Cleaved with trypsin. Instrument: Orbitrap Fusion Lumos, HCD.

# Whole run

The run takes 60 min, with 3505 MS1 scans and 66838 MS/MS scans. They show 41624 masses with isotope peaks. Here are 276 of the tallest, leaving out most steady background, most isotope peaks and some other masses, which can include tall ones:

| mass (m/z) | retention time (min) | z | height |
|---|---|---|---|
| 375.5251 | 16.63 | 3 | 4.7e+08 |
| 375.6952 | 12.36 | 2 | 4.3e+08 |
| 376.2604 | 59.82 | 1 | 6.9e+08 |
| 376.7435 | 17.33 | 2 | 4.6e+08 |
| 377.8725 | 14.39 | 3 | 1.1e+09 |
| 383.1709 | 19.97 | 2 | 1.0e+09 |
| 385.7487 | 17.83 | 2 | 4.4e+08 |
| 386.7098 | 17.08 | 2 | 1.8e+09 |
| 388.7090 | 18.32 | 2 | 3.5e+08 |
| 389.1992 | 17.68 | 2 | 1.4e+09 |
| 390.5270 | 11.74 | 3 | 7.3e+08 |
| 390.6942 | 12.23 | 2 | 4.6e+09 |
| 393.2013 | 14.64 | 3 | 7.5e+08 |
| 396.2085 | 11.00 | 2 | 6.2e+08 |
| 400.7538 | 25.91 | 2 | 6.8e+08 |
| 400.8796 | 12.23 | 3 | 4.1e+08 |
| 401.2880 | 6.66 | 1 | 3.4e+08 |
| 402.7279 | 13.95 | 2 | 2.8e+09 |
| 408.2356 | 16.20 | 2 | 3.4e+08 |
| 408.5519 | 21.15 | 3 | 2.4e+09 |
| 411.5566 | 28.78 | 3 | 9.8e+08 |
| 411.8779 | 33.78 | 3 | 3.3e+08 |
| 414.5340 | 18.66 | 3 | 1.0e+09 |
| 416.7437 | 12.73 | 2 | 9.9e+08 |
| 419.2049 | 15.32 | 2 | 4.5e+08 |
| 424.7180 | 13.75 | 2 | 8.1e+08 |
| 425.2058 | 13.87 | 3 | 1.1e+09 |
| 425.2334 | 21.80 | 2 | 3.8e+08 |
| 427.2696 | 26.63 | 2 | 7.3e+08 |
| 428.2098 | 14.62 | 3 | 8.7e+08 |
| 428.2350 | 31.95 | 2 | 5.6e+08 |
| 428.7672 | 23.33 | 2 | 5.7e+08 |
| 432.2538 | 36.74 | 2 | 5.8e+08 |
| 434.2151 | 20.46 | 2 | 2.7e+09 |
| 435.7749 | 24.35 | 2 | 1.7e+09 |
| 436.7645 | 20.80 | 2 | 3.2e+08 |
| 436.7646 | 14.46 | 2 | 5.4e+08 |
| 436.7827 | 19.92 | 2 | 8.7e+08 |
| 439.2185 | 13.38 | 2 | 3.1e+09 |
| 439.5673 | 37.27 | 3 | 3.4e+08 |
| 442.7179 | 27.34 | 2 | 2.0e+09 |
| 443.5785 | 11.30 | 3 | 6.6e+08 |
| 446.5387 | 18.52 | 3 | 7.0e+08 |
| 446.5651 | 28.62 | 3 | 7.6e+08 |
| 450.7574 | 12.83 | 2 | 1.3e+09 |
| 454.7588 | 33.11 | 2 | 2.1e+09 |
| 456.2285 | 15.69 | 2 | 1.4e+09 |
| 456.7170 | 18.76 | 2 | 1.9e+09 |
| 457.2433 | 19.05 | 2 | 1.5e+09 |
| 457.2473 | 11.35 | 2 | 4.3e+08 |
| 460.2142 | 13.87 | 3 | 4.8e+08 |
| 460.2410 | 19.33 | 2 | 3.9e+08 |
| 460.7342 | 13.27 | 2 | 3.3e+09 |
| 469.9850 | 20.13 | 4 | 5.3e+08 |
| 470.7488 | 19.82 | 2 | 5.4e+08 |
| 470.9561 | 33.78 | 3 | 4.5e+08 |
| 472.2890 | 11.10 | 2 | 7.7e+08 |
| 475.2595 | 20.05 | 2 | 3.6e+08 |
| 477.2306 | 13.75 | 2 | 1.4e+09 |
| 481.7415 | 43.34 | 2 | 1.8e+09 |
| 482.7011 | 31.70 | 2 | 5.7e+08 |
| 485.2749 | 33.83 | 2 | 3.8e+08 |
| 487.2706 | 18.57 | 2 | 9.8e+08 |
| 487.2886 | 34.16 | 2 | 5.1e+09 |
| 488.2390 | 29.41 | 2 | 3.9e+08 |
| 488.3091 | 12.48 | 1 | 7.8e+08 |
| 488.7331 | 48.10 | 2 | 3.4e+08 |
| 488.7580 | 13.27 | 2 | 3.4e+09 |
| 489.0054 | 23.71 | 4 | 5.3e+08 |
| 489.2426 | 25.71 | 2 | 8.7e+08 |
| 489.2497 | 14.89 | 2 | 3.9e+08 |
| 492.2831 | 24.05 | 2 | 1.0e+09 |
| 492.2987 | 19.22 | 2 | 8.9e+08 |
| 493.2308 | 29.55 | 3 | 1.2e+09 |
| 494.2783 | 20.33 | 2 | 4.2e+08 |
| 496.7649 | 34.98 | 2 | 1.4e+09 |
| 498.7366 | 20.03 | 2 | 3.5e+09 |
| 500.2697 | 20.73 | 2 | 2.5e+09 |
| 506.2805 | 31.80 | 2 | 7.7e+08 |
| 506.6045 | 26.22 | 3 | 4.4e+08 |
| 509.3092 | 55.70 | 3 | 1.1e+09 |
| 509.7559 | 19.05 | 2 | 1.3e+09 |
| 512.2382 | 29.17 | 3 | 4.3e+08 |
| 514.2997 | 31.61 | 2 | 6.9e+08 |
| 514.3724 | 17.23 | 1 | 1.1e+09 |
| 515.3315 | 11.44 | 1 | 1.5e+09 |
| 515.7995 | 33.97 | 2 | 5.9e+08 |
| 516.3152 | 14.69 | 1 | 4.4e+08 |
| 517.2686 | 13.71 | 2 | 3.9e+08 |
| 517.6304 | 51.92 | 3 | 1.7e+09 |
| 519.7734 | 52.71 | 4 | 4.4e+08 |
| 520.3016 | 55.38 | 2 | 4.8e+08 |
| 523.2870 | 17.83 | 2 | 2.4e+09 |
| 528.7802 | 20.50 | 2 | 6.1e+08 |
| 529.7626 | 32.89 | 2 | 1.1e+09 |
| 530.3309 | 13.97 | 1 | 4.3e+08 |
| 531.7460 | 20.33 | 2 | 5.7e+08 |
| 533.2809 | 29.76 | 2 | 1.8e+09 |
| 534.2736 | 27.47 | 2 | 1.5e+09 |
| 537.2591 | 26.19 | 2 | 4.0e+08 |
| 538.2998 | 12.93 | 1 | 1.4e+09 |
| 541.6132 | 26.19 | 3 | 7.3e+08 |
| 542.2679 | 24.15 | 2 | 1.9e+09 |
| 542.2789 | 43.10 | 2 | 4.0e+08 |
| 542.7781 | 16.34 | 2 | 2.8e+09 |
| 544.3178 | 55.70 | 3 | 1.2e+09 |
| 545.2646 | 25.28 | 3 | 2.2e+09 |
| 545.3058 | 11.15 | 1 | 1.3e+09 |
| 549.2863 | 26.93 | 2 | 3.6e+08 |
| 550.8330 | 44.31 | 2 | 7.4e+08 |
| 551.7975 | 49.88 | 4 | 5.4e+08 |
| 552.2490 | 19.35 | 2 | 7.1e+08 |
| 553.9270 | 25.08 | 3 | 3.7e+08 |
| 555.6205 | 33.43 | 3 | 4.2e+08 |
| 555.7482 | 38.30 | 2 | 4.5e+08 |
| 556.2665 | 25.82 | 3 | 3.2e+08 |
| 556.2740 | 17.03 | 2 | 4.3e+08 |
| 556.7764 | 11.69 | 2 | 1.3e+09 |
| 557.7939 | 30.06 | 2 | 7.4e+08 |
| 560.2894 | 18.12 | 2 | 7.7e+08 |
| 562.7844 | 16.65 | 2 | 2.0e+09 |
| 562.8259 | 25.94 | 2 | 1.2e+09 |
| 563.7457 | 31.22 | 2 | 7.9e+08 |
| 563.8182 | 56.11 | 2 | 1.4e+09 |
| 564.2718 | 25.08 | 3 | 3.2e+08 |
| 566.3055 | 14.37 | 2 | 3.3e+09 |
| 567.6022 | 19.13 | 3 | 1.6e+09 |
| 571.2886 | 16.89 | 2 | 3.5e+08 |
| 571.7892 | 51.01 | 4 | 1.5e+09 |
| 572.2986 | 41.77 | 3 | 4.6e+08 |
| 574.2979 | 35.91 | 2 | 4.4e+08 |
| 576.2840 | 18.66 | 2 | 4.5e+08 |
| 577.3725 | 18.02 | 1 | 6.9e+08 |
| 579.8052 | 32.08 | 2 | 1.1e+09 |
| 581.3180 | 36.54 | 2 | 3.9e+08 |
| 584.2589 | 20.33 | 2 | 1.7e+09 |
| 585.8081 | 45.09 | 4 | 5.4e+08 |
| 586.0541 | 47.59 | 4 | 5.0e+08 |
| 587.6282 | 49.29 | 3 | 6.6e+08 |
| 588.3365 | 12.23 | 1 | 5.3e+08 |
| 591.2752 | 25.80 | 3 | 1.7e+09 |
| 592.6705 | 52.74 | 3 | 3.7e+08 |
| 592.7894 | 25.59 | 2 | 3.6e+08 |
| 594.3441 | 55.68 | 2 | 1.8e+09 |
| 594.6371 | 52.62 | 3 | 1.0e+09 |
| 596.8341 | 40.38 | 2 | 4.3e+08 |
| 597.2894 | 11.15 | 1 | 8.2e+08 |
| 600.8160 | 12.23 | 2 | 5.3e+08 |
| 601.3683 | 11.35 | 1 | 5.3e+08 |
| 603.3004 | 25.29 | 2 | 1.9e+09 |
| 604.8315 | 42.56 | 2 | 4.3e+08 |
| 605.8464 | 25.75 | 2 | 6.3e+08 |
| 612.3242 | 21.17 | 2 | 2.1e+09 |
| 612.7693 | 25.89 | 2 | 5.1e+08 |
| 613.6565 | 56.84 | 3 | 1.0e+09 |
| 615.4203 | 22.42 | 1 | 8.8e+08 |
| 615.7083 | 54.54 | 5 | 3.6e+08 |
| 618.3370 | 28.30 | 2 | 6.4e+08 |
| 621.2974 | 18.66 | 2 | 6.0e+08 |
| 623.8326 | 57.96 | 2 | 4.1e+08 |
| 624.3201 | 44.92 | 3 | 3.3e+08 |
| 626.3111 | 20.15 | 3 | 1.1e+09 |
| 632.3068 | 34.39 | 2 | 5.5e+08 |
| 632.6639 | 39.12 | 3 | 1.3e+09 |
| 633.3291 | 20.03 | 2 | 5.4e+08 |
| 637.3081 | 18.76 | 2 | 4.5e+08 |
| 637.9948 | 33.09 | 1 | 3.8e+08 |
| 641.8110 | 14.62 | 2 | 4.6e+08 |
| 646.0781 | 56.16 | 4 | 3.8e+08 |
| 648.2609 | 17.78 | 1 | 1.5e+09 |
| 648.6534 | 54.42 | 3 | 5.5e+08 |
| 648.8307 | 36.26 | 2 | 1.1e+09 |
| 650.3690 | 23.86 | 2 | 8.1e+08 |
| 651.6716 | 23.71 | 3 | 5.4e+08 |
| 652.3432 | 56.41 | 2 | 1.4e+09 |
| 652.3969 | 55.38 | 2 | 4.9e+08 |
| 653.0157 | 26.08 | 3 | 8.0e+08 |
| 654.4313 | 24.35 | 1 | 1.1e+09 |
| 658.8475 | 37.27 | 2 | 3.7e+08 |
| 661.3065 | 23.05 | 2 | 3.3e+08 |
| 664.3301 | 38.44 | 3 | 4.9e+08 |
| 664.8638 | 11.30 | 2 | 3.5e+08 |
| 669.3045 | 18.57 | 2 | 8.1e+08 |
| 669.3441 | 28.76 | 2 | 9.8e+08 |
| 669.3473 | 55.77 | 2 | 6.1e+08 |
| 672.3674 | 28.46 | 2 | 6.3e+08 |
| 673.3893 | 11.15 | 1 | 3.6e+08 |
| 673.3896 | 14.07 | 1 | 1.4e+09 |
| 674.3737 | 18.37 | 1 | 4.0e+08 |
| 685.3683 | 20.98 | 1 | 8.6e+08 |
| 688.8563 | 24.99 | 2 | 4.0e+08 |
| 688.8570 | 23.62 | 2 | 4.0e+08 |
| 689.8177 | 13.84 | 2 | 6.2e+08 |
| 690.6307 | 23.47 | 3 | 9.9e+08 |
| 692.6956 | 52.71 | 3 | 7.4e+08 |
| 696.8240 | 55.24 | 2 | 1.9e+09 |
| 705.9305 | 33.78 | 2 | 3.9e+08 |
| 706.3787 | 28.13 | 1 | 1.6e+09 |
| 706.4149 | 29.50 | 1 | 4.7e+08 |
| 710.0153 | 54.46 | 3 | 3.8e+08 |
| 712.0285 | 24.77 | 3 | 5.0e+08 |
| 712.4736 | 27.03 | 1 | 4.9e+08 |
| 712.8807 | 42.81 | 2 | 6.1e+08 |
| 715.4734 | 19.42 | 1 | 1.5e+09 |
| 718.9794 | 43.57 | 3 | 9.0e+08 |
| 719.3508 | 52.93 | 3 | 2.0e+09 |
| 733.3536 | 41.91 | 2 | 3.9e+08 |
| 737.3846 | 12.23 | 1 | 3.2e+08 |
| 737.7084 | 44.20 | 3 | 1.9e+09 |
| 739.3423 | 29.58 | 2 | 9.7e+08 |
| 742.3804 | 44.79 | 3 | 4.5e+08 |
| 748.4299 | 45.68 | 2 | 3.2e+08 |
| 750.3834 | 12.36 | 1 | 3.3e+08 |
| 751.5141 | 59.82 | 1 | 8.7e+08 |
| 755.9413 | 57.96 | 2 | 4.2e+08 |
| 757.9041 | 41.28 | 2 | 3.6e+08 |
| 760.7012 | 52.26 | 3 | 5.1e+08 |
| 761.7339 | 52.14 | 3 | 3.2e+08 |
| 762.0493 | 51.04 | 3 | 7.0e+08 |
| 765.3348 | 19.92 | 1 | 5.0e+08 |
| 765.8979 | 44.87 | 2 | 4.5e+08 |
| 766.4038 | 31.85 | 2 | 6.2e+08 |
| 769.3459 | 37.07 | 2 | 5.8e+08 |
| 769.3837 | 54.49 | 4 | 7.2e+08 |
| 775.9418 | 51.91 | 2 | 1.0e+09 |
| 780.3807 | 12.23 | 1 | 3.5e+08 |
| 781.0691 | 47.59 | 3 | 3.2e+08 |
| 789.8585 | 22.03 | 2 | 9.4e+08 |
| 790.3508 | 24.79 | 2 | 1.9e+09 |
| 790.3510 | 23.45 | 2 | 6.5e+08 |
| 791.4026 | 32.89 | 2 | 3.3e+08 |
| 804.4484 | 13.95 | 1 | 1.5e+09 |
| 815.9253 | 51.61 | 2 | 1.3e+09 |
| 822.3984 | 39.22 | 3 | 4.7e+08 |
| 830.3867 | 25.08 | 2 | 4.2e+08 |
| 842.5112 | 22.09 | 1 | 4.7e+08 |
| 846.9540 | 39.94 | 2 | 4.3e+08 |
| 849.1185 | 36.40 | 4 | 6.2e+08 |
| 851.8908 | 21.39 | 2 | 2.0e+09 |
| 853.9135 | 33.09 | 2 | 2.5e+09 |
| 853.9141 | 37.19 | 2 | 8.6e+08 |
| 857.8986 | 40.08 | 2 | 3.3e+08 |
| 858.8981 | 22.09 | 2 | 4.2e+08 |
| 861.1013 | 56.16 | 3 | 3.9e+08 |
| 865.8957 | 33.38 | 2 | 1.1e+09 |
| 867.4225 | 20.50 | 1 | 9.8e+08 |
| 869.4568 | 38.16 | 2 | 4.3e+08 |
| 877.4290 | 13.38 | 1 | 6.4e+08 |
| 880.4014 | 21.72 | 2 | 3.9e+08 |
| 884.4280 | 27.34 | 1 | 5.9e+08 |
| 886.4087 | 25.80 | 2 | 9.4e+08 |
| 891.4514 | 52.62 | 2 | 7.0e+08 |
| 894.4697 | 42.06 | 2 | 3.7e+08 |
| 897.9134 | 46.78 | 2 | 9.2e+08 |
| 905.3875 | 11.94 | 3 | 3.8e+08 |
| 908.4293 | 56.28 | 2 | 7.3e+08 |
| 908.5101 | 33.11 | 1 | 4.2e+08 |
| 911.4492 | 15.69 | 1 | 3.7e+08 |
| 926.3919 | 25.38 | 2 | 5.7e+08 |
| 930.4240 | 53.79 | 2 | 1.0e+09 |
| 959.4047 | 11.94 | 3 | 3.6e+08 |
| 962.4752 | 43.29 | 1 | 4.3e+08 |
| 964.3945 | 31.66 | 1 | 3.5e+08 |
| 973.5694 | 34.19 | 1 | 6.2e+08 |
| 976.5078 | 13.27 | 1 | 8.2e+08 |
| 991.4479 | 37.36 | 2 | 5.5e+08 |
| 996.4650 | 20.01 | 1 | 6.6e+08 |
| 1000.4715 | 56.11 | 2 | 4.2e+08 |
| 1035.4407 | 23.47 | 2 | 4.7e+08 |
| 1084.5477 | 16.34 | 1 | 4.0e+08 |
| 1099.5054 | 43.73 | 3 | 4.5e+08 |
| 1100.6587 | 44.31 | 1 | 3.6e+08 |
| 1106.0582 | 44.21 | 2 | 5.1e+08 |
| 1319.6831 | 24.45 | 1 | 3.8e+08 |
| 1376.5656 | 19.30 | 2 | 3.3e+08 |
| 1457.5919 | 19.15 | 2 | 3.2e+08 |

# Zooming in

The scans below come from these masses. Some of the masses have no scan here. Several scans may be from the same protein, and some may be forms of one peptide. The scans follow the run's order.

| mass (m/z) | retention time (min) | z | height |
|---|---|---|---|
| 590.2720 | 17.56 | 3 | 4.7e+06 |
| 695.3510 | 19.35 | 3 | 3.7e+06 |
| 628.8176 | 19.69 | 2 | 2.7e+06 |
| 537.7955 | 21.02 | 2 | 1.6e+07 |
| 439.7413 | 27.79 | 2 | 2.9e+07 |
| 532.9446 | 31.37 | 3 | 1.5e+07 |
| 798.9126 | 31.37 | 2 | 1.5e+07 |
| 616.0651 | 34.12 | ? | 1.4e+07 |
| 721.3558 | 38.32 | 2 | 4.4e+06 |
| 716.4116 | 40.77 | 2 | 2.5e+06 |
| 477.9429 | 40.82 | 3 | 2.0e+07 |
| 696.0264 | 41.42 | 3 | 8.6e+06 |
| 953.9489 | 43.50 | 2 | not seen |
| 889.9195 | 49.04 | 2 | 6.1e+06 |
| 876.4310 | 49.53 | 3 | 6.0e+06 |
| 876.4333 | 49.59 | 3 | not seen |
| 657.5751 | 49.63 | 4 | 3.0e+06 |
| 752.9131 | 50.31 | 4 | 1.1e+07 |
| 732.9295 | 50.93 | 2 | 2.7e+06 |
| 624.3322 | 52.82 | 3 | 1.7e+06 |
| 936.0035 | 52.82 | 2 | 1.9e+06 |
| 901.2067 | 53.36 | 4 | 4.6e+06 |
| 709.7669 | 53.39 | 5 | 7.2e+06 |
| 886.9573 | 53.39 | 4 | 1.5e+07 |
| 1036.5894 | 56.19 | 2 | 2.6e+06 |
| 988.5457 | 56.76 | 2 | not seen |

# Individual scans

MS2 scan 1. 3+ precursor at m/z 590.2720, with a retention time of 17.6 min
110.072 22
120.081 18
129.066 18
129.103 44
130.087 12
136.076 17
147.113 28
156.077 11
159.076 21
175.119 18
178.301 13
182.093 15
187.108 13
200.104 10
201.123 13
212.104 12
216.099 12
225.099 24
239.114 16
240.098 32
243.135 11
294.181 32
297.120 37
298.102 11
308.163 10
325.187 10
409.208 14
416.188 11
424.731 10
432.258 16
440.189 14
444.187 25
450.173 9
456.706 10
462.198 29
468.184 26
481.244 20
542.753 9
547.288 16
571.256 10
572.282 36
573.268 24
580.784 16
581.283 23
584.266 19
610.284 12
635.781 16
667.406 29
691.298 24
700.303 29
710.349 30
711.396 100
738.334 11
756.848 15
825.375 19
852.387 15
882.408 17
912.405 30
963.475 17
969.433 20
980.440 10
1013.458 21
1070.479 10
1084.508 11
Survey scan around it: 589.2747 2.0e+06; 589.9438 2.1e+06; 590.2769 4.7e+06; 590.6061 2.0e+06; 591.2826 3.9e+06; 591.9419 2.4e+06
Fragment assignments: y1 +K (147.113); y3 +RE (432.258); y4 +D (547.288); y5 +Y (710.349); y6 +D (825.375); y7 +S (912.405); y7^2+ (456.706); y8 +T (1013.458); y9 +A (1084.508); y9^2+ (542.753); y10^2+ +E(cam) (635.781); y11^2+ +E (700.303); y12^2+ +I (756.848); y1-H2O (129.103); y1-NH3 (130.087); y11-H2O^2+ (691.298); b2-H2O (239.114); b2-NH3 (240.098); b4-H2O (481.244); b6-H2O (738.334); p-H2O^3+ (584.266); imm. Y (136.076)
Hits:
1. QQIEE(cam)ATSDYDREK (confidence 0.85)

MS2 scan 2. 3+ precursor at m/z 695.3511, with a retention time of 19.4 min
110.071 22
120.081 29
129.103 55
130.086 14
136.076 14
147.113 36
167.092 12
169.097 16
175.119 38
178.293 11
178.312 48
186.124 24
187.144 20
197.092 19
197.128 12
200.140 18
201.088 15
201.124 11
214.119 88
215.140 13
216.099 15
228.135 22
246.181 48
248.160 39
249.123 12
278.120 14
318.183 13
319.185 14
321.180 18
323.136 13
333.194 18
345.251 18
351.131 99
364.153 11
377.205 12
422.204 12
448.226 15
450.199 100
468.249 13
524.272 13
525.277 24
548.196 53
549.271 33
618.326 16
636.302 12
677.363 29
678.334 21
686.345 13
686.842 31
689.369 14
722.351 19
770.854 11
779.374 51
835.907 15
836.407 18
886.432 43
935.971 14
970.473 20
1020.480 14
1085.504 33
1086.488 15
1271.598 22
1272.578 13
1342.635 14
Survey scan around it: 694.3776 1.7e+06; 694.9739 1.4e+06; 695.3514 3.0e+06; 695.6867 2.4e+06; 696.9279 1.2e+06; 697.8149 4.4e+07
Fragment assignments: y1 +K (147.113); y5 (618.326); y8 +TNH (970.473); y9 +D (1085.504); y11 +SV (1271.598); y11^2+ (636.302); y12 +A (1342.635); y13^2+ +T (722.351); y14^2+ +N (779.374); y15^2+ +I (835.907); y16^2+ +T (886.432); y17^2+ +V (935.971); b2 +VN (214.119); y1-H2O (129.103); y1-NH3 (130.086); y14-NH3^2+ (770.854); b2-NH3 (197.092); a2 (186.124); imm. H (110.071); y15^2+ isotope (836.407)
Hits:
1. VNVTINTASVDTNHAERDK (confidence 0.99)

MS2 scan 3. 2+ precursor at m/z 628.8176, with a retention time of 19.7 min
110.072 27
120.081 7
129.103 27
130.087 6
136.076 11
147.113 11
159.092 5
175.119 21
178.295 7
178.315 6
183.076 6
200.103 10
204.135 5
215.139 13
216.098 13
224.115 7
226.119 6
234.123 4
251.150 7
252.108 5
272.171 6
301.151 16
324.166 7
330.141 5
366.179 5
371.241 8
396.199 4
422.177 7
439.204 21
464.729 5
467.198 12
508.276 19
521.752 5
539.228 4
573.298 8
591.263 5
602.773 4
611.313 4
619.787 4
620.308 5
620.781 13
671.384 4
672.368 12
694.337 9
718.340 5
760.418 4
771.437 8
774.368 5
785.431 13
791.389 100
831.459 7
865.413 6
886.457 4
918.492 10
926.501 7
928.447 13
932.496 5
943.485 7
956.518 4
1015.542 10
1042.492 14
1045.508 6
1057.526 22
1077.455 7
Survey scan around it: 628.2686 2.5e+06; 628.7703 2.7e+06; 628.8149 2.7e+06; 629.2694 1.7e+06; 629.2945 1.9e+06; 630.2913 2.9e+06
Fragment assignments: y1 +R (175.119); y2 +P (272.171); y3 +V (371.241); y5 +SN(deam) (573.298); y6 +V (672.368); y7 +V (771.437); y8 +D (886.457); y9 +G (943.485); y10 +N (1057.526); b2 +AQ (200.103); b2-NH3 (183.076); p-NH3^2+ (620.308)
Hits:
1. AQNGDVVSN(deam)VPR (confidence 0.98)

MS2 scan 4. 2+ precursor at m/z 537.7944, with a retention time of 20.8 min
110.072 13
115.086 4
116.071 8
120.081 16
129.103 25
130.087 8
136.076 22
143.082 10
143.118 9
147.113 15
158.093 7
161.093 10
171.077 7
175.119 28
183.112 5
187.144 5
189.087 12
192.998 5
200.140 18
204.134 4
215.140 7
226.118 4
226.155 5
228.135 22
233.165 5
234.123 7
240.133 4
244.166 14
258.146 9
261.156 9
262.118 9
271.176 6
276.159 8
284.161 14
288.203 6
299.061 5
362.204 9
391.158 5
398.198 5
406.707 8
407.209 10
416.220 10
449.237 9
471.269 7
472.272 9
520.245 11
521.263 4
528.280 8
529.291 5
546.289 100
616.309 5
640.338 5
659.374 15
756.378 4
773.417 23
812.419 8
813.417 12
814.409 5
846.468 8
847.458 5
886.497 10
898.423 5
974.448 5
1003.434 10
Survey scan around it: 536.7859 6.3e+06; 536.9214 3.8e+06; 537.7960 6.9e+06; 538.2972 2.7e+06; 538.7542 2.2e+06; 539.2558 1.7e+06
Fragment assignments: y1 +K (147.113); y2 +G (204.134); y3 +G (261.156); y4 +T (362.204); y5 +S (449.237); y6 +P (546.289); y7 +I (659.374); y8 +N (773.417); y9 +L (886.497); b2 +ST (189.087); y1-H2O (129.103); y1-NH3 (130.087); y6-H2O (528.280); b2-H2O (171.077); b3-H2O (284.161); a2 (161.093); int(TL-CO) (187.144); int(LN-CO) (200.140); int(TL) (215.140); int(LN) (228.135)
Hits:
1. STLNIPSTGGK (confidence 0.99)

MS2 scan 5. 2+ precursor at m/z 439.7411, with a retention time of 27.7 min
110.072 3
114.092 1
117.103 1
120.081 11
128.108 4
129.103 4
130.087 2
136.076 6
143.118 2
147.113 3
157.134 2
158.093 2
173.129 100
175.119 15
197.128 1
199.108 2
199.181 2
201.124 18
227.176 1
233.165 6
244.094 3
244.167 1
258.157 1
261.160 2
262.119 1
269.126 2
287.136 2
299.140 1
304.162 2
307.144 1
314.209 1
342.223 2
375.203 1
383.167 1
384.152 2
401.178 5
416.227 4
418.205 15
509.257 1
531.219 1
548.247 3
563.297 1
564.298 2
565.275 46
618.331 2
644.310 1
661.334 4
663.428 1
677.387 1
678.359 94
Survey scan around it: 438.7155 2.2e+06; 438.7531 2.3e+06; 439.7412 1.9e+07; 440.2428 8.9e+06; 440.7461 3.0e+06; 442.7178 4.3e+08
Fragment assignments: no ion series assigned
Hits: unassigned

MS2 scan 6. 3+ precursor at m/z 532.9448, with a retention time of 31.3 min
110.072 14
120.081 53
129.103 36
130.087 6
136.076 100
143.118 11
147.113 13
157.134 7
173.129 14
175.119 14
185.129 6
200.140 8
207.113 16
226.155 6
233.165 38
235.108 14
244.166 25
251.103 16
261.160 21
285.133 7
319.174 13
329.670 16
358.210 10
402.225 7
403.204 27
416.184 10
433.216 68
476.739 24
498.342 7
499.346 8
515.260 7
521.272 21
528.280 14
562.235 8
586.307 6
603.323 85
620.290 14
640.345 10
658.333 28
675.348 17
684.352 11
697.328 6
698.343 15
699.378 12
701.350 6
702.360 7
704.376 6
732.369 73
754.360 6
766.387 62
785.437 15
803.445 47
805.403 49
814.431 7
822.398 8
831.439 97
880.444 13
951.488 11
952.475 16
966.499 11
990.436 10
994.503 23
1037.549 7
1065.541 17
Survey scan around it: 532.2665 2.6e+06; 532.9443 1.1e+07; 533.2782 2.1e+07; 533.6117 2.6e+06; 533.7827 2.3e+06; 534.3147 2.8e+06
Fragment assignments: y1 +R (175.119); y3 +SG (319.174); y4 +N (433.216); y6 +AV (603.323); y7 +Y (766.387); b4 (528.280); b5 +F (675.348); b6 +G (732.369); b7 +V (831.439); b8 +Y (994.503); b9 +A (1065.541); y5-NH3 (515.260); a6 (704.376); a7 (803.445); a9 (1037.549); int(YA-CO) (207.113); int(YA) (235.108); imm. F (120.081); imm. Y (136.076)
Hits:
1. LREEFGVYAVNSGR (confidence 0.99)
Likely interfering peptide: LFFHYNPK, 2+, precursor 533.28. Ions: y1 (147.113); y2 (244.166); b2 (261.160); y3 (358.210); y4 (521.272); y5 (658.333); y6 (805.403); b6 (822.398); y7 (952.475)

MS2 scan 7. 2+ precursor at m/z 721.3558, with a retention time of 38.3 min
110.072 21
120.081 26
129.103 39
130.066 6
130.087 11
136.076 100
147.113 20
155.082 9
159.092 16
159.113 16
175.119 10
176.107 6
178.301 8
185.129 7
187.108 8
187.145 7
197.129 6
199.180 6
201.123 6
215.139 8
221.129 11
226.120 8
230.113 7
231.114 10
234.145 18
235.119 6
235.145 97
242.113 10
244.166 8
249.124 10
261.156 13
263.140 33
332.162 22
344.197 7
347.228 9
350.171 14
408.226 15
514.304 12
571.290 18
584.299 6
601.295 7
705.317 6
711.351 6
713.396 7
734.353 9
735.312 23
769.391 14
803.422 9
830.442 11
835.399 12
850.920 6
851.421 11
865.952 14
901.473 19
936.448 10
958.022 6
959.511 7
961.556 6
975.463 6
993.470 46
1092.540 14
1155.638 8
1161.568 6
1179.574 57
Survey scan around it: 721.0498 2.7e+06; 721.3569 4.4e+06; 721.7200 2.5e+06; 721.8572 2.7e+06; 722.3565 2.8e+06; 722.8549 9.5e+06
Fragment assignments: y1 +K (147.113); y2 +N (261.156); y3 +F (408.226); y4 +Y (571.290); y5 +Y (734.353); y6 +T (835.399); y7 +T (936.448); y8 +G (993.470); y9 +V (1092.540); y10 +S (1179.574); b2 +YV (263.140); b3 +S (350.171); y1-H2O (129.103); y1-NH3 (130.087); y8-H2O (975.463); y10-H2O (1161.568); b3-H2O (332.162); a2 (235.145); int(VS-CO) (159.113); int(VS) (187.108); imm. F (120.081); imm. Y (136.076)
Hits:
1. YVSVGTTYYFNK (confidence 0.99)

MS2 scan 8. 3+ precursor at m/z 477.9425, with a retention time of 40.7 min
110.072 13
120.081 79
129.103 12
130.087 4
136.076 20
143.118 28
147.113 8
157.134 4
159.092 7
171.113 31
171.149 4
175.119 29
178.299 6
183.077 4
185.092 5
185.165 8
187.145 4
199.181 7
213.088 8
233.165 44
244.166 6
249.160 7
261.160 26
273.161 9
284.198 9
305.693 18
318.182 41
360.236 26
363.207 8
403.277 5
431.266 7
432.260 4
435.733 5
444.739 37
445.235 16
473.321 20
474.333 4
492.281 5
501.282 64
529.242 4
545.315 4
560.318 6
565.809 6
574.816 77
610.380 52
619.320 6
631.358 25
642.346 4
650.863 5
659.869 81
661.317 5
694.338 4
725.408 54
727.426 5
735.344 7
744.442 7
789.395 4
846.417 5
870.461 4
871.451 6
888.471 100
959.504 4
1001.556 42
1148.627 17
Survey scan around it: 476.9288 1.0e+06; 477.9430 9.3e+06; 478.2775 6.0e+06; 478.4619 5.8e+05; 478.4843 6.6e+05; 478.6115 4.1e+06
Fragment assignments: y1 +R (175.119); y3 +GK (360.236); y4 +L (473.321); y5 +H (610.380); y5^2+ (305.693); y6 +D (725.408); y6^2+ (363.207); y7 +Y (888.471); y7^2+ (444.739); y8 +L (1001.556); y8^2+ (501.282); y9 +F (1148.627); y9^2+ (574.816); y10^2+ +L (631.358); y11^2+ +G (659.869); b2 +IG (171.113); b3 +L (284.198); b4 +F (431.266); b8 (959.504); y7-H2O (870.461); y7-NH3 (871.451); y7-H2O^2+ (435.733); y8-H2O^2+ (492.281); y9-H2O^2+ (565.809); y11-H2O^2+ (650.863); a2 (143.118); int(LF-CO) (233.165); int(LF) (261.160); int(GLF) (318.182); int(LYDH) (529.242); imm. H (110.072); imm. F (120.081); imm. Y (136.076)
Hits:
1. IGLFLYDHLGKR (confidence 0.99)

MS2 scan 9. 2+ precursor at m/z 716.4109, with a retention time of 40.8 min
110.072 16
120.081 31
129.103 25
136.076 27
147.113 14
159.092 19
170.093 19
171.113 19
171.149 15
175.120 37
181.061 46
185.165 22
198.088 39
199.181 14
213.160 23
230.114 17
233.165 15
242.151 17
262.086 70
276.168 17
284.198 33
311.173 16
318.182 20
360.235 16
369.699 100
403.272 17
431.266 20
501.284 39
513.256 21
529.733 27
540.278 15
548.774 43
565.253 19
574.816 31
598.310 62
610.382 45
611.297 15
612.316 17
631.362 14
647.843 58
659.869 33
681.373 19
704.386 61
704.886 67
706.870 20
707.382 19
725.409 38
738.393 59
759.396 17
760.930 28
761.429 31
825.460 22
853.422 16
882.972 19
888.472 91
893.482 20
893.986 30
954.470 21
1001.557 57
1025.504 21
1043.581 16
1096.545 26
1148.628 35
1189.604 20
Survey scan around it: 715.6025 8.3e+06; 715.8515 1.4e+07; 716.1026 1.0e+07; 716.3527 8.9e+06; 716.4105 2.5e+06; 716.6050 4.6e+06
The same neutral mass as scan 8, at another charge and at about the same time. Shared peaks include that scan's y6, y7, y8, y8^2+, y9, y9^2+, y10^2+ and y11^2+.
Fragment assignments: y1 +R (175.120); y3 +GK (360.235); y5 +HL (610.382); y6 +D (725.409); y7 +Y (888.472); y8 +L (1001.557); y8^2+ (501.284); y9 +F (1148.628); y9^2+ (574.816); y10^2+ +L (631.362); y11^2+ +G (659.869); b2 +IG (171.113); b3 +L (284.198); b4 +F (431.266); a4 (403.272); int(GLF) (318.182); imm. H (110.072); imm. F (120.081); imm. Y (136.076)
Hits:
1. IGLFLYDHLGKR (confidence 0.99)

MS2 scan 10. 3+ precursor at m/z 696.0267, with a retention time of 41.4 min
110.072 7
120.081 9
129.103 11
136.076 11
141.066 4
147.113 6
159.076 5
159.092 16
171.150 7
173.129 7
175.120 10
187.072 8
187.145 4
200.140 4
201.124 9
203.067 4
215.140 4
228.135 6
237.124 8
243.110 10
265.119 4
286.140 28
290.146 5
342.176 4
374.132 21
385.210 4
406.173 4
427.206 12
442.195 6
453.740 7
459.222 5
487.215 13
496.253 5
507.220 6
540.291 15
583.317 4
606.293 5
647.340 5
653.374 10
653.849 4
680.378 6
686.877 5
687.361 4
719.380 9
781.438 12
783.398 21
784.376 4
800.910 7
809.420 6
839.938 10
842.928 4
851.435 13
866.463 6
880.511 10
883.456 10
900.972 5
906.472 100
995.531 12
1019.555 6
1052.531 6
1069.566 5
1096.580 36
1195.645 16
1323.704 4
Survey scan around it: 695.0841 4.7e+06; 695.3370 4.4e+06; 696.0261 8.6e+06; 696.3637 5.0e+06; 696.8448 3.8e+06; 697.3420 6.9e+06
Fragment assignments: y1 +R (175.120); y2 +D (290.146); y3 +H (427.206); y4 +L (540.291); y5 +I (653.374); y6 +Q (781.438); y7 +V (880.511); y8 +D (995.531); y9 +T (1096.580); y10 +V (1195.645); y11 +Q (1323.704); y12^2+ +N (719.380); y13^2+ +Y (800.910); y14^2+ +T (851.435); y15^2+ +V (900.972); b2 +AD (187.072); b3 +V (286.140); b4 +V (385.210); y11-NH3^2+ (653.849); y14-NH3^2+ (842.928); a2 (159.076); int(NQV) (342.176); int(YNQ) (406.173); int(TYNQ) (507.220); imm. H (110.072); imm. Y (136.076)
Hits:
1. ADVVTYNQVTDVQILHDR (confidence 0.99)
Likely interfering peptide: DSGNIPEAIASYR, 2+, precursor 696.84. Ions: b2 (203.067); b4 (374.132); b5 (487.215); y4 (496.253); y6 (680.378); y7 (809.420); y8 (906.472); y9 (1019.555)

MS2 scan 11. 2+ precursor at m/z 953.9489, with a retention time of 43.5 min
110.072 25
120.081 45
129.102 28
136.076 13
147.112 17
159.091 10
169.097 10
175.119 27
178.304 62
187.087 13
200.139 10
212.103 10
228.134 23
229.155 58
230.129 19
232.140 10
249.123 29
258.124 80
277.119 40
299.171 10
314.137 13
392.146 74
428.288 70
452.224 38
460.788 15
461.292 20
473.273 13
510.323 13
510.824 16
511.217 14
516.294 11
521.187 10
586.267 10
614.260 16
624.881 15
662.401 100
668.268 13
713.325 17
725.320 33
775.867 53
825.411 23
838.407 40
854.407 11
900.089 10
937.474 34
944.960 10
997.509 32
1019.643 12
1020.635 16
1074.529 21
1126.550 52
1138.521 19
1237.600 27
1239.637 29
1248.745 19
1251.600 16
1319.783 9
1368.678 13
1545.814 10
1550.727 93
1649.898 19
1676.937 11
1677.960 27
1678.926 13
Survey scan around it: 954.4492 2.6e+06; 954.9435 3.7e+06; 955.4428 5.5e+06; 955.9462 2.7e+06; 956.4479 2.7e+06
Fragment assignments: y1 +K (147.112); y4 +PAI (428.288); y6 +PH (662.401); y9 +GYD (997.509); y10 +E (1126.550); y11 +I (1239.637); y12 +E (1368.678); b2 +FE (277.119); b3 +D (392.146); y1-H2O (129.102); a2 (249.123); int(PHPAI) (516.294); int(EDFE) (521.187); imm. H (110.072); imm. F (120.081); imm. Y (136.076)
Hits:
1. FEDFEIEGYDPHPAIK (confidence 0.99)

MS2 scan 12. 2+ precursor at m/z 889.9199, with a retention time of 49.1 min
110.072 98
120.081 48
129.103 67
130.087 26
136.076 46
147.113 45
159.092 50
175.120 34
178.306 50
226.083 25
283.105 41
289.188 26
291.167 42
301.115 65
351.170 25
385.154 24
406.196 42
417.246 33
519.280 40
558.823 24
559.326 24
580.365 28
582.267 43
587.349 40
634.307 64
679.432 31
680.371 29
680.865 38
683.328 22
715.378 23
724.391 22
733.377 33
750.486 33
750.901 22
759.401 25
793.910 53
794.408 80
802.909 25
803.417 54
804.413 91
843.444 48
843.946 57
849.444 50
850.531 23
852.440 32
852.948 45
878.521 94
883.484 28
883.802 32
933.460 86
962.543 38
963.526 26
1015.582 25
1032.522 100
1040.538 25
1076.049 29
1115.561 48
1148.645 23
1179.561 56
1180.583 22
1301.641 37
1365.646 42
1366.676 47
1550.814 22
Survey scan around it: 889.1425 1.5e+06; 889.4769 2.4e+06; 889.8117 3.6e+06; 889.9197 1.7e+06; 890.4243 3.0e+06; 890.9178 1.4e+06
Fragment assignments: no ion series assigned
Hits: unassigned

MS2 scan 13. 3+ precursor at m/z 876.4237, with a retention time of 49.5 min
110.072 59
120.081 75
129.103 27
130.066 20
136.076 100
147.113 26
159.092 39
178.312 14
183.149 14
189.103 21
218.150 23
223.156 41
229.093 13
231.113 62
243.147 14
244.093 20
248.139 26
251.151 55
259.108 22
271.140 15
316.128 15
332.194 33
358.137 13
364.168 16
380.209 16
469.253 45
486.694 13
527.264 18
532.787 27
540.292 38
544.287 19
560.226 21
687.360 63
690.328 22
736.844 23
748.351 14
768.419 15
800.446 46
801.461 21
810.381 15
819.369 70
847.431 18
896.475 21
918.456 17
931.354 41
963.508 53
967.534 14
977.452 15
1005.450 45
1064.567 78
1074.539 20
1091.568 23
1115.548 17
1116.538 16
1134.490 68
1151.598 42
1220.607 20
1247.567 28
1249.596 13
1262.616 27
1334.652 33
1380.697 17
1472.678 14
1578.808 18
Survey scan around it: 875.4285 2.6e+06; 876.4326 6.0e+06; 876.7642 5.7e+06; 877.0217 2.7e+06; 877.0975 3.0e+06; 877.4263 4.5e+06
Fragment assignments: y1 +K (147.113); y2 +A (218.150); y6 (768.419); y8 +GA (896.475); y10 +PA (1064.567); y10^2+ (532.787); y11 +S (1151.598); y13 +TQ (1380.697); b2 +HL (251.151); b4 +FE (527.264); b5 +Y (690.328); b6 +E (819.369); b7 +W (1005.450); b8 +E (1134.490); b9 +L (1247.567); y1-H2O (129.103); b3-H2O (380.209); a2 (223.156); a7 (977.452); int(EW) (316.128); imm. H (110.072); imm. F (120.081); imm. Y (136.076); imm. W (159.092)
Hits:
1. HLFEYEWELTQSPAGAHQWVAK (confidence 0.90)

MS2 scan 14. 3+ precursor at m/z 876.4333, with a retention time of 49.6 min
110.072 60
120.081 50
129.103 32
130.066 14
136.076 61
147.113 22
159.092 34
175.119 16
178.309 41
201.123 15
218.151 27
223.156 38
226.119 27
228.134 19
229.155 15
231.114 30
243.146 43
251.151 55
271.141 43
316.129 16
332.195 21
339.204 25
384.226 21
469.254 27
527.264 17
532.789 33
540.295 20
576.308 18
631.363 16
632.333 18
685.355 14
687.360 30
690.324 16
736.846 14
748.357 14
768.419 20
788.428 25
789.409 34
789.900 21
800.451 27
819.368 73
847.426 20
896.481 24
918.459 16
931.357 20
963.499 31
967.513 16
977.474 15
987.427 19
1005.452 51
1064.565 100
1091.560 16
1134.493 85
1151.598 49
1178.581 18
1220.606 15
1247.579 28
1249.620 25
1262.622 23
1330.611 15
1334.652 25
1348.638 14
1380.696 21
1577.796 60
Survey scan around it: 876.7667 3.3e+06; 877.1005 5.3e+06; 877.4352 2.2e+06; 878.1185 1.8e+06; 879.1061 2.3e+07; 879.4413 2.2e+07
The same precursor as scan 13 and at about the same time. Shared peaks include that scan's y1, y2, y6, y8, y10, y10^2+, y11 and y13.
Fragment assignments: y1 +K (147.113); y2 +A (218.151); y5 +QWV (631.363); y6 +H (768.419); y8 +GA (896.481); y9 +A (967.513); y10 +P (1064.565); y10^2+ (532.789); y11 +S (1151.598); y11^2+ (576.308); y13 +TQ (1380.696); b2 +HL (251.151); b4 +FE (527.264); b5 +Y (690.324); b6 +E (819.368); b7 +W (1005.452); b8 +E (1134.493); b9 +L (1247.579); b10 +T (1348.638); y1-H2O (129.103); y2-NH3 (201.123); y12-NH3 (1262.622); b7-H2O (987.427); b10-H2O (1330.611); a2 (223.156); int(PAG) (226.119); int(EW) (316.129); imm. H (110.072); imm. F (120.081); imm. Y (136.076); imm. W (159.092)
Hits:
1. HLFEYEWELTQSPAGAHQWVAK (confidence 0.99)

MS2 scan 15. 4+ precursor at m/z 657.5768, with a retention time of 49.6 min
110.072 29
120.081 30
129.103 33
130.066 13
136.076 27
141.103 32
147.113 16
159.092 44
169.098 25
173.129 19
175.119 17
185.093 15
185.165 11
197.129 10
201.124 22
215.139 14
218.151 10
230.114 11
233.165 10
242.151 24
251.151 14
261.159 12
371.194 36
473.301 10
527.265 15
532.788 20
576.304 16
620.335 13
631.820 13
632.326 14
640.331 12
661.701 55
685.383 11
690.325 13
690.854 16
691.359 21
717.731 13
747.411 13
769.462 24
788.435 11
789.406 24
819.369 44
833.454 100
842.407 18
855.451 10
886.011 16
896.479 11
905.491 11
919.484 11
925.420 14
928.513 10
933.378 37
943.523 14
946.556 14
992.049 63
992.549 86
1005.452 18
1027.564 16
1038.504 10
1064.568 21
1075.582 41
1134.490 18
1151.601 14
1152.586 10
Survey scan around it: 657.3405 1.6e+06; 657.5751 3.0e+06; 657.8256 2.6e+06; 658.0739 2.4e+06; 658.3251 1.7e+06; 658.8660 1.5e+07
The same neutral mass as scan 14, at another charge and at about the same time. The peaks in common include scan 14's b8, y1, y2, y8, y10, y10^2+, y11 and y11^2+.
Fragment assignments: y1 +K (147.113); y2 +A (218.151); y8 (896.479); y10 +PA (1064.568); y10^2+ (532.788); y11 +S (1151.601); y11^2+ (576.304); y12^2+ +Q (640.331); y13^2+ +T (690.854); b2 +HL (251.151); b4 +FE (527.265); b5 +Y (690.325); b6 +E (819.369); b7 +W (1005.452); b8 +E (1134.490); y1-H2O (129.103); y2-NH3 (201.124); y12-NH3^2+ (631.820); imm. H (110.072); imm. F (120.081); imm. Y (136.076); imm. W (159.092); y12-NH3^2+ isotope (632.326); y13^2+ isotope (691.359)
Hits:
1. HLFEYEWELTQSPAGAHQWVAK (confidence 0.99)

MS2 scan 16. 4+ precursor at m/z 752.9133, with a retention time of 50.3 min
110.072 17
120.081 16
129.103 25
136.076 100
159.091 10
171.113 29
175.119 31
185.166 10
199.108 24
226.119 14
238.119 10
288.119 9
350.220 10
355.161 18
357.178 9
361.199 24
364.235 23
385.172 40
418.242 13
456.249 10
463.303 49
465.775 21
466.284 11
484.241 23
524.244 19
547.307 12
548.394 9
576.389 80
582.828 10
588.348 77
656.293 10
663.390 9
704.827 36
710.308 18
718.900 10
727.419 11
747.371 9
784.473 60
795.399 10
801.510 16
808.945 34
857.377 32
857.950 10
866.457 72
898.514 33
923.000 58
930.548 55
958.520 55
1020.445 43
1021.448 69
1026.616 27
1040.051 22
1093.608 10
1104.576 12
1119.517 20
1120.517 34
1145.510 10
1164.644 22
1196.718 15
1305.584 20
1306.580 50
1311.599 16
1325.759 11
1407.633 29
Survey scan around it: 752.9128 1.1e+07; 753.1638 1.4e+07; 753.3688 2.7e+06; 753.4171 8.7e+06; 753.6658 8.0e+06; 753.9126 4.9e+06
Fragment assignments: y1 +R (175.119); y4 +SGV (418.242); y6 +GL (588.348); y8 +PV (784.473); y9 +N (898.514); y10 +K (1026.616); y12 +GI (1196.718); y13 +E (1325.759); y14^2+ +Q (727.419); y15^2+ +Y (808.945); y16^2+ +D (866.457); y17^2+ +I (923.000); y18^2+ +A (958.520); y19^2+ +Y (1040.051); y20^2+ +E (1104.576); b3 +ILH (364.235); b4 +V (463.303); b5 +I (576.389); b8 +PQE (930.548); b8^2+ (465.775); b9 +Y (1093.608); b9^2+ (547.307); b10 +A (1164.644); b10^2+ (582.828); y14-NH3^2+ (718.900); y16-NH3^2+ (857.950); a5 (548.394); int(GI) (171.113); int(PQ) (226.119); int(LHV) (350.220); int(PQE) (355.161); imm. H (110.072); imm. Y (136.076)
Hits:
1. ILHVIPQEYAIDYQEGIKNPVGLSGVR (confidence 0.99)

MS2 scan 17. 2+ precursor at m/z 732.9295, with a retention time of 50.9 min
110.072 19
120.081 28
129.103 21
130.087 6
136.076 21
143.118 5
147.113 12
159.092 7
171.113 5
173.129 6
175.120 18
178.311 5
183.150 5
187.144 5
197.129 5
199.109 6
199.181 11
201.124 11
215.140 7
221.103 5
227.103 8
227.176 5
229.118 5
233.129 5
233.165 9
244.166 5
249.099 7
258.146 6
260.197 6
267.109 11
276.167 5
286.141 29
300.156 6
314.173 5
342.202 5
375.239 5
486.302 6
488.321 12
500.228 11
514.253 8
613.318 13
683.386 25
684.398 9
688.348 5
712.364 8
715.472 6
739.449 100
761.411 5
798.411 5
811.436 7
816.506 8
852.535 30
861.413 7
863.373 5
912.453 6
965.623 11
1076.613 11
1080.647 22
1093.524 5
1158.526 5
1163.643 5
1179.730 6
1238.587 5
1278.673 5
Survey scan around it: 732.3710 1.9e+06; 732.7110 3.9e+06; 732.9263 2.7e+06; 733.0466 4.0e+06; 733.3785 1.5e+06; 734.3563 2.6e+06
Fragment assignments: y1 +R (175.120); y2 +T (276.167); y4 +VI (488.321); y7 +PGP (739.449); y8 +L (852.535); y9 +I (965.623); y10 +D (1080.647); b3 +ADV (286.141); b6 +VDI (613.318); b11 (1076.613); a3 (258.146); int(IT-CO) (187.144); int(PV) (197.129); int(IL-CO) (199.181); int(DI-CO) (201.124); int(IT) (215.140); int(IL) (227.176); int(DI) (229.118); int(DVV) (314.173); int(DIL) (342.202)
Hits:
1. ADVVDILPGPVITR (confidence 0.99)

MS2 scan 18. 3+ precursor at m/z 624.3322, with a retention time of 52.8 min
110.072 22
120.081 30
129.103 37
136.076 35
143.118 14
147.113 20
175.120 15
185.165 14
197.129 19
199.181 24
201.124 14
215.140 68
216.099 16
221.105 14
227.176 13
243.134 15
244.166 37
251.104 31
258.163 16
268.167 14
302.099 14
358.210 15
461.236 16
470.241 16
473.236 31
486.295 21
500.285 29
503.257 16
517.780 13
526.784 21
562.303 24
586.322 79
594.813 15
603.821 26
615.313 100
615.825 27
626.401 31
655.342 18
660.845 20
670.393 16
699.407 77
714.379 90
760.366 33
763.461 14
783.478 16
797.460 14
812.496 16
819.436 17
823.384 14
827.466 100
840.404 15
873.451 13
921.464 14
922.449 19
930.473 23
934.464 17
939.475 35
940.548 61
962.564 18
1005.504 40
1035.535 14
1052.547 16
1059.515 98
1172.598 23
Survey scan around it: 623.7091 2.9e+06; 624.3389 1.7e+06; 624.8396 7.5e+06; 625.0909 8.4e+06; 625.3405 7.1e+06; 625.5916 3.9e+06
Fragment assignments: y1 +K (147.113); y2 +P (244.166); y3 +N (358.210); y4 +D (473.236); y5 +I (586.322); y6 +L (699.407); y7 +I (812.496); b6 (760.366); b7 +I (873.451); b8 +G (930.473); b9 +E (1059.515); b10 +I (1172.598); y1-H2O (129.103); a2 (251.104); imm. Y (136.076)
Hits:
1. DYLRPDIGEILIDNPK (confidence 0.90)

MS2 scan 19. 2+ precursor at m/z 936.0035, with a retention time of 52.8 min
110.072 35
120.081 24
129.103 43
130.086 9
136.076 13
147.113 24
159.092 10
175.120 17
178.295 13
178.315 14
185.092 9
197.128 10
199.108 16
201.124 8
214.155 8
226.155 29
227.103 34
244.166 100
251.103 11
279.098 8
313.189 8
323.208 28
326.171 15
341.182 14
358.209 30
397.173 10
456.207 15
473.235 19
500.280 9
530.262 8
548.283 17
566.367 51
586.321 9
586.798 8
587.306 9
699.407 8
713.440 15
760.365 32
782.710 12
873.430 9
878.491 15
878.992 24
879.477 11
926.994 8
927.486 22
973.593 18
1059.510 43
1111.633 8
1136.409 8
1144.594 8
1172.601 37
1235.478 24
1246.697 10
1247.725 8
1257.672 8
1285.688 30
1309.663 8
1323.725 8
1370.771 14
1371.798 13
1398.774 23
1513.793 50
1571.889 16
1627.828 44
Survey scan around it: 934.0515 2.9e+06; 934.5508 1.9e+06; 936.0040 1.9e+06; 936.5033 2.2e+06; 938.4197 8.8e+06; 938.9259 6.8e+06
The same neutral mass as scan 18, at another charge and at about the same time. The peaks in common include that scan's b9, b10, y1, y2, y3, y4, y5 and y6.
Fragment assignments: y1 +K (147.113); y2 +P (244.166); y3 +N (358.209); y4 +D (473.235); y5 +I (586.321); y6 +L (699.407); y10 (1111.633); y12 +PD (1323.725); y15^2+ +YLR (878.491); b2 +DY (279.098); b4 +LR (548.283); b6 +PD (760.365); b9 +IGE (1059.510); b9^2+ (530.262); b10 +I (1172.601); b10^2+ (586.798); b11 +L (1285.688); b12 +I (1398.774); b13 +D (1513.793); b14 +N (1627.828); y1-H2O (129.103); y1-NH3 (130.086); y2-H2O (226.155); y3-NH3 (341.182); y4-NH3 (456.207); a2 (251.103); a10 (1144.594); a12 (1370.771); p-H2O^2+ (926.994); p-NH3^2+ (927.486); int(PDI) (326.171); imm. Y (136.076); y15^2+ isotope (878.992)
Hits:
1. DYLRPDIGEILIDNPK (confidence 0.99)

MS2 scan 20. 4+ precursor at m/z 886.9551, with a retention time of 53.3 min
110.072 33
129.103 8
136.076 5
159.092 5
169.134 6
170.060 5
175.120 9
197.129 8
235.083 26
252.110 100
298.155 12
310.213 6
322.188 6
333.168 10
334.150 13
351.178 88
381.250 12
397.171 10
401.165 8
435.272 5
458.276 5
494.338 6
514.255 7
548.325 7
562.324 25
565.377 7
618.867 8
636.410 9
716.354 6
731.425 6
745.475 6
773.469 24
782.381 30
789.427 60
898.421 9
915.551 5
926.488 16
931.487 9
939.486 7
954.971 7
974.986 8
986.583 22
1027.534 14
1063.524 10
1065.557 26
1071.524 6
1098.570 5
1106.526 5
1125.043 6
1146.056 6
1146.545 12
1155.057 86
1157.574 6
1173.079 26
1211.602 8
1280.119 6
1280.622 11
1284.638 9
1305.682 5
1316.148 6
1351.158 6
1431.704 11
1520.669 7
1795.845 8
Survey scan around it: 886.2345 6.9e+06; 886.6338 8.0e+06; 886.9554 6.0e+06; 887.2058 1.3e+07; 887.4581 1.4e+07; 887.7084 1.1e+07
Fragment assignments: y1 +R (175.120); y2 +F (322.188); y3 +L (435.272); y6 +PQE (789.427); y7 +H (926.488); y8 +T (1027.534); y10 +QE (1284.638); y11 +F (1431.704); y11^2+ (716.354); y15 (1795.845); y15^2+ (898.421); y16^2+ +I (954.971); y19^2+ +SSE (1106.526); y20^2+ +P (1155.057); y21^2+ +I (1211.602); y22^2+ +H (1280.119); y24^2+ +AA (1351.158); y29^3+ (1065.557); y30^3+ +V (1098.570); b2 +NH (252.110); b3 +V (351.178); b7 (731.425); b9 +IA (915.551); b9^2+ (458.276); b10 +A (986.583); b11^2+ +H (562.324); b12^2+ +I (618.867); y20-H2O^2+ (1146.056); y20-NH3^2+ (1146.545); b2-NH3 (235.083); b3-H2O (333.168); b3-NH3 (334.150); int(VP-CO) (169.134); int(VP) (197.129); int(PVL) (310.213); int(PVLA) (381.250); int(PSSE) (401.165); int(PVLAI) (494.338); int(PSSEI) (514.255); int(PVLAIA) (565.377); imm. H (110.072); imm. Y (136.076); y22^2+ isotope (1280.622)
Hits:
1. NHVPVLAIAAHIPSSEIGSGYFQETHPQELFR (confidence 0.99)

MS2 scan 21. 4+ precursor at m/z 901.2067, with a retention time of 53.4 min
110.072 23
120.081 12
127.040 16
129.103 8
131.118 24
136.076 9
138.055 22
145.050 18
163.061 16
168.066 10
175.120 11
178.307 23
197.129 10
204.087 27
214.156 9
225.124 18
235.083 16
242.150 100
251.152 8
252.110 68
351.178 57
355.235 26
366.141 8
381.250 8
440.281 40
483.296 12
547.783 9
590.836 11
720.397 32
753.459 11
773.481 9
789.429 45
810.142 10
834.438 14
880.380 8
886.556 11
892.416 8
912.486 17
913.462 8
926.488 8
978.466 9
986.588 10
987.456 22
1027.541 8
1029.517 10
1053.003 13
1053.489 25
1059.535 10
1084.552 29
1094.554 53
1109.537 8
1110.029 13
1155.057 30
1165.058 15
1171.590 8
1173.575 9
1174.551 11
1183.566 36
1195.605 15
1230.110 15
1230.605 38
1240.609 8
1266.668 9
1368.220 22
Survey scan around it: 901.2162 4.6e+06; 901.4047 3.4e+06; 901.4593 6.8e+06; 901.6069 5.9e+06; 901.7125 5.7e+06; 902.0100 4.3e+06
Fragment assignments: y1 +R (175.120); y6 (789.429); y7 +H (926.488); y8 +T (1027.541); y20^2+ (1155.057); y29^3+ (1084.552); b2 +NH (252.110); b3 +V (351.178); b10 (986.588); b11^2+ +H(cam) (590.836); b2-NH3 (235.083); int(PVLA) (381.250); imm. H (110.072); imm. F (120.081); imm. Y (136.076)
Hits:
1. NHVPVLAIAAH(cam)IPSSEIGSGYFQETHPQELFR (confidence 0.30)
2. NHVPVLAIAAHIPSSEIGSGYFQE(cam)THPQELFR (confidence 0.05)

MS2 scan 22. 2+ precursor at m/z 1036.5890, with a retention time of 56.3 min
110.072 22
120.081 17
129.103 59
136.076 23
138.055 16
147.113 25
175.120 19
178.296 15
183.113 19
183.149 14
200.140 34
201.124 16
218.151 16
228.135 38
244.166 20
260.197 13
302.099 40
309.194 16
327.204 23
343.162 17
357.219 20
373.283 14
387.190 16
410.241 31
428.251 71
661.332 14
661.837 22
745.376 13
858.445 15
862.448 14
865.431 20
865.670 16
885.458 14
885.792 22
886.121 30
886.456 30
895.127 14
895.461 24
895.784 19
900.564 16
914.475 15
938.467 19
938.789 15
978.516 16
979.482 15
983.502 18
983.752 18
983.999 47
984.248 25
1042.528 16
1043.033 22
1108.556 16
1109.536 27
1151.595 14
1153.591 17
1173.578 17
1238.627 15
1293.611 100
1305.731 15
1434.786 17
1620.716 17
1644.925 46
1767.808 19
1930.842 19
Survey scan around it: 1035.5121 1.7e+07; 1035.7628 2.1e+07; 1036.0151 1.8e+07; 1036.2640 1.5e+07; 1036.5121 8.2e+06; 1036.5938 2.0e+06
Fragment assignments: y1 +K (147.113); y2 +L (260.197); y3 +L (373.283); y8 (900.564); y11 +EYL (1305.731); y12 +E (1434.786); y14 +PI (1644.925); b4 (428.251); y1-H2O (129.103); b4-H2O (410.241); a2 (201.124); int(NIV) (327.204); int(PIEEYL) (745.376); imm. Y (136.076)
Hits:
1. LDKAPIEEYLNSNIVLLK (confidence 0.90)

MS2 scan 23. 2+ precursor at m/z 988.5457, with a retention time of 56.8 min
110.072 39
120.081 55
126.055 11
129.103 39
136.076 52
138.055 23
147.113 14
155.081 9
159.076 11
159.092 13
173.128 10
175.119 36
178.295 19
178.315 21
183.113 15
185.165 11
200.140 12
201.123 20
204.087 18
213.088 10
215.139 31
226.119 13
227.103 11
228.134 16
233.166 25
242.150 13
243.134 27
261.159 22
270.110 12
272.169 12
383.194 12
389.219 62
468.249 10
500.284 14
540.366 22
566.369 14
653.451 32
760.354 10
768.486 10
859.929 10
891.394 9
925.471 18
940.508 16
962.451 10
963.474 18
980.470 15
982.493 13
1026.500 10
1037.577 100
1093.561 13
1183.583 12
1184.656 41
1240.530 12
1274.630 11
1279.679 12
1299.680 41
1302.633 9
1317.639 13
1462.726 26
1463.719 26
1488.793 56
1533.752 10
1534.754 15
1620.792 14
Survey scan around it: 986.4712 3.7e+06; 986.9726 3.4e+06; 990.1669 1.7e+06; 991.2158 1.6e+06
Fragment assignments: y1 +K (147.113); y10 (963.474); y15 (1488.793); b2 +FI (261.159); b3 +Q (389.219); y1-H2O (129.103); a2 (233.166); imm. F (120.081)
Hits:
1. FIQVPTTLLSQVDSSVGGK (confidence 0.25)

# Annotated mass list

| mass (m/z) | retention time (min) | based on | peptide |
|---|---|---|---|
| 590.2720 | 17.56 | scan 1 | QQIEE(cam)ATSDYDREK |
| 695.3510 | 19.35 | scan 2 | VNVTINTASVDTNHAERDK |
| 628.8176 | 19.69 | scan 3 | AQNGDVVSN(deam)VPR |
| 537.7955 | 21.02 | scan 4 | STLNIPSTGGK |
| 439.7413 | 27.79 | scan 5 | not assigned |
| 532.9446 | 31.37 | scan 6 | LREEFGVYAVNSGR |
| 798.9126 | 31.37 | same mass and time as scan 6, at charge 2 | LREEFGVYAVNSGR |
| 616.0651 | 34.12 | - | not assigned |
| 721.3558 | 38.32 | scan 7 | YVSVGTTYYFNK |
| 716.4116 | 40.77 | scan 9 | IGLFLYDHLGKR |
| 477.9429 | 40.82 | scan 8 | IGLFLYDHLGKR |
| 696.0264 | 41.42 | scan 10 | ADVVTYNQVTDVQILHDR |
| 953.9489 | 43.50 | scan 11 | FEDFEIEGYDPHPAIK |
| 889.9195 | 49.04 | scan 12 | not assigned |
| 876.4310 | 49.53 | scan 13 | HLFEYEWELTQSPAGAHQWVAK |
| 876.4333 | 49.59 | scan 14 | HLFEYEWELTQSPAGAHQWVAK |
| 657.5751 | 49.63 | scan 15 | HLFEYEWELTQSPAGAHQWVAK |
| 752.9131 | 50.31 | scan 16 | ILHVIPQEYAIDYQEGIKNPVGLSGVR |
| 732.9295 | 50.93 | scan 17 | ADVVDILPGPVITR |
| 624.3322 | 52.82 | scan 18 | DYLRPDIGEILIDNPK |
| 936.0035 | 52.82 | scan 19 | DYLRPDIGEILIDNPK |
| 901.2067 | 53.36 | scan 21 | NHVPVLAIAAH(cam)IPSSEIGSGYFQETHPQELFR (only a guess) |
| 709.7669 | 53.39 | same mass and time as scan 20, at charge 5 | NHVPVLAIAAHIPSSEIGSGYFQETHPQELFR |
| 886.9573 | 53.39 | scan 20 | NHVPVLAIAAHIPSSEIGSGYFQETHPQELFR |
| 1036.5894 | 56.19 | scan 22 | LDKAPIEEYLNSNIVLLK |
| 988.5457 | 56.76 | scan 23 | FIQVPTTLLSQVDSSVGGK (only a guess) |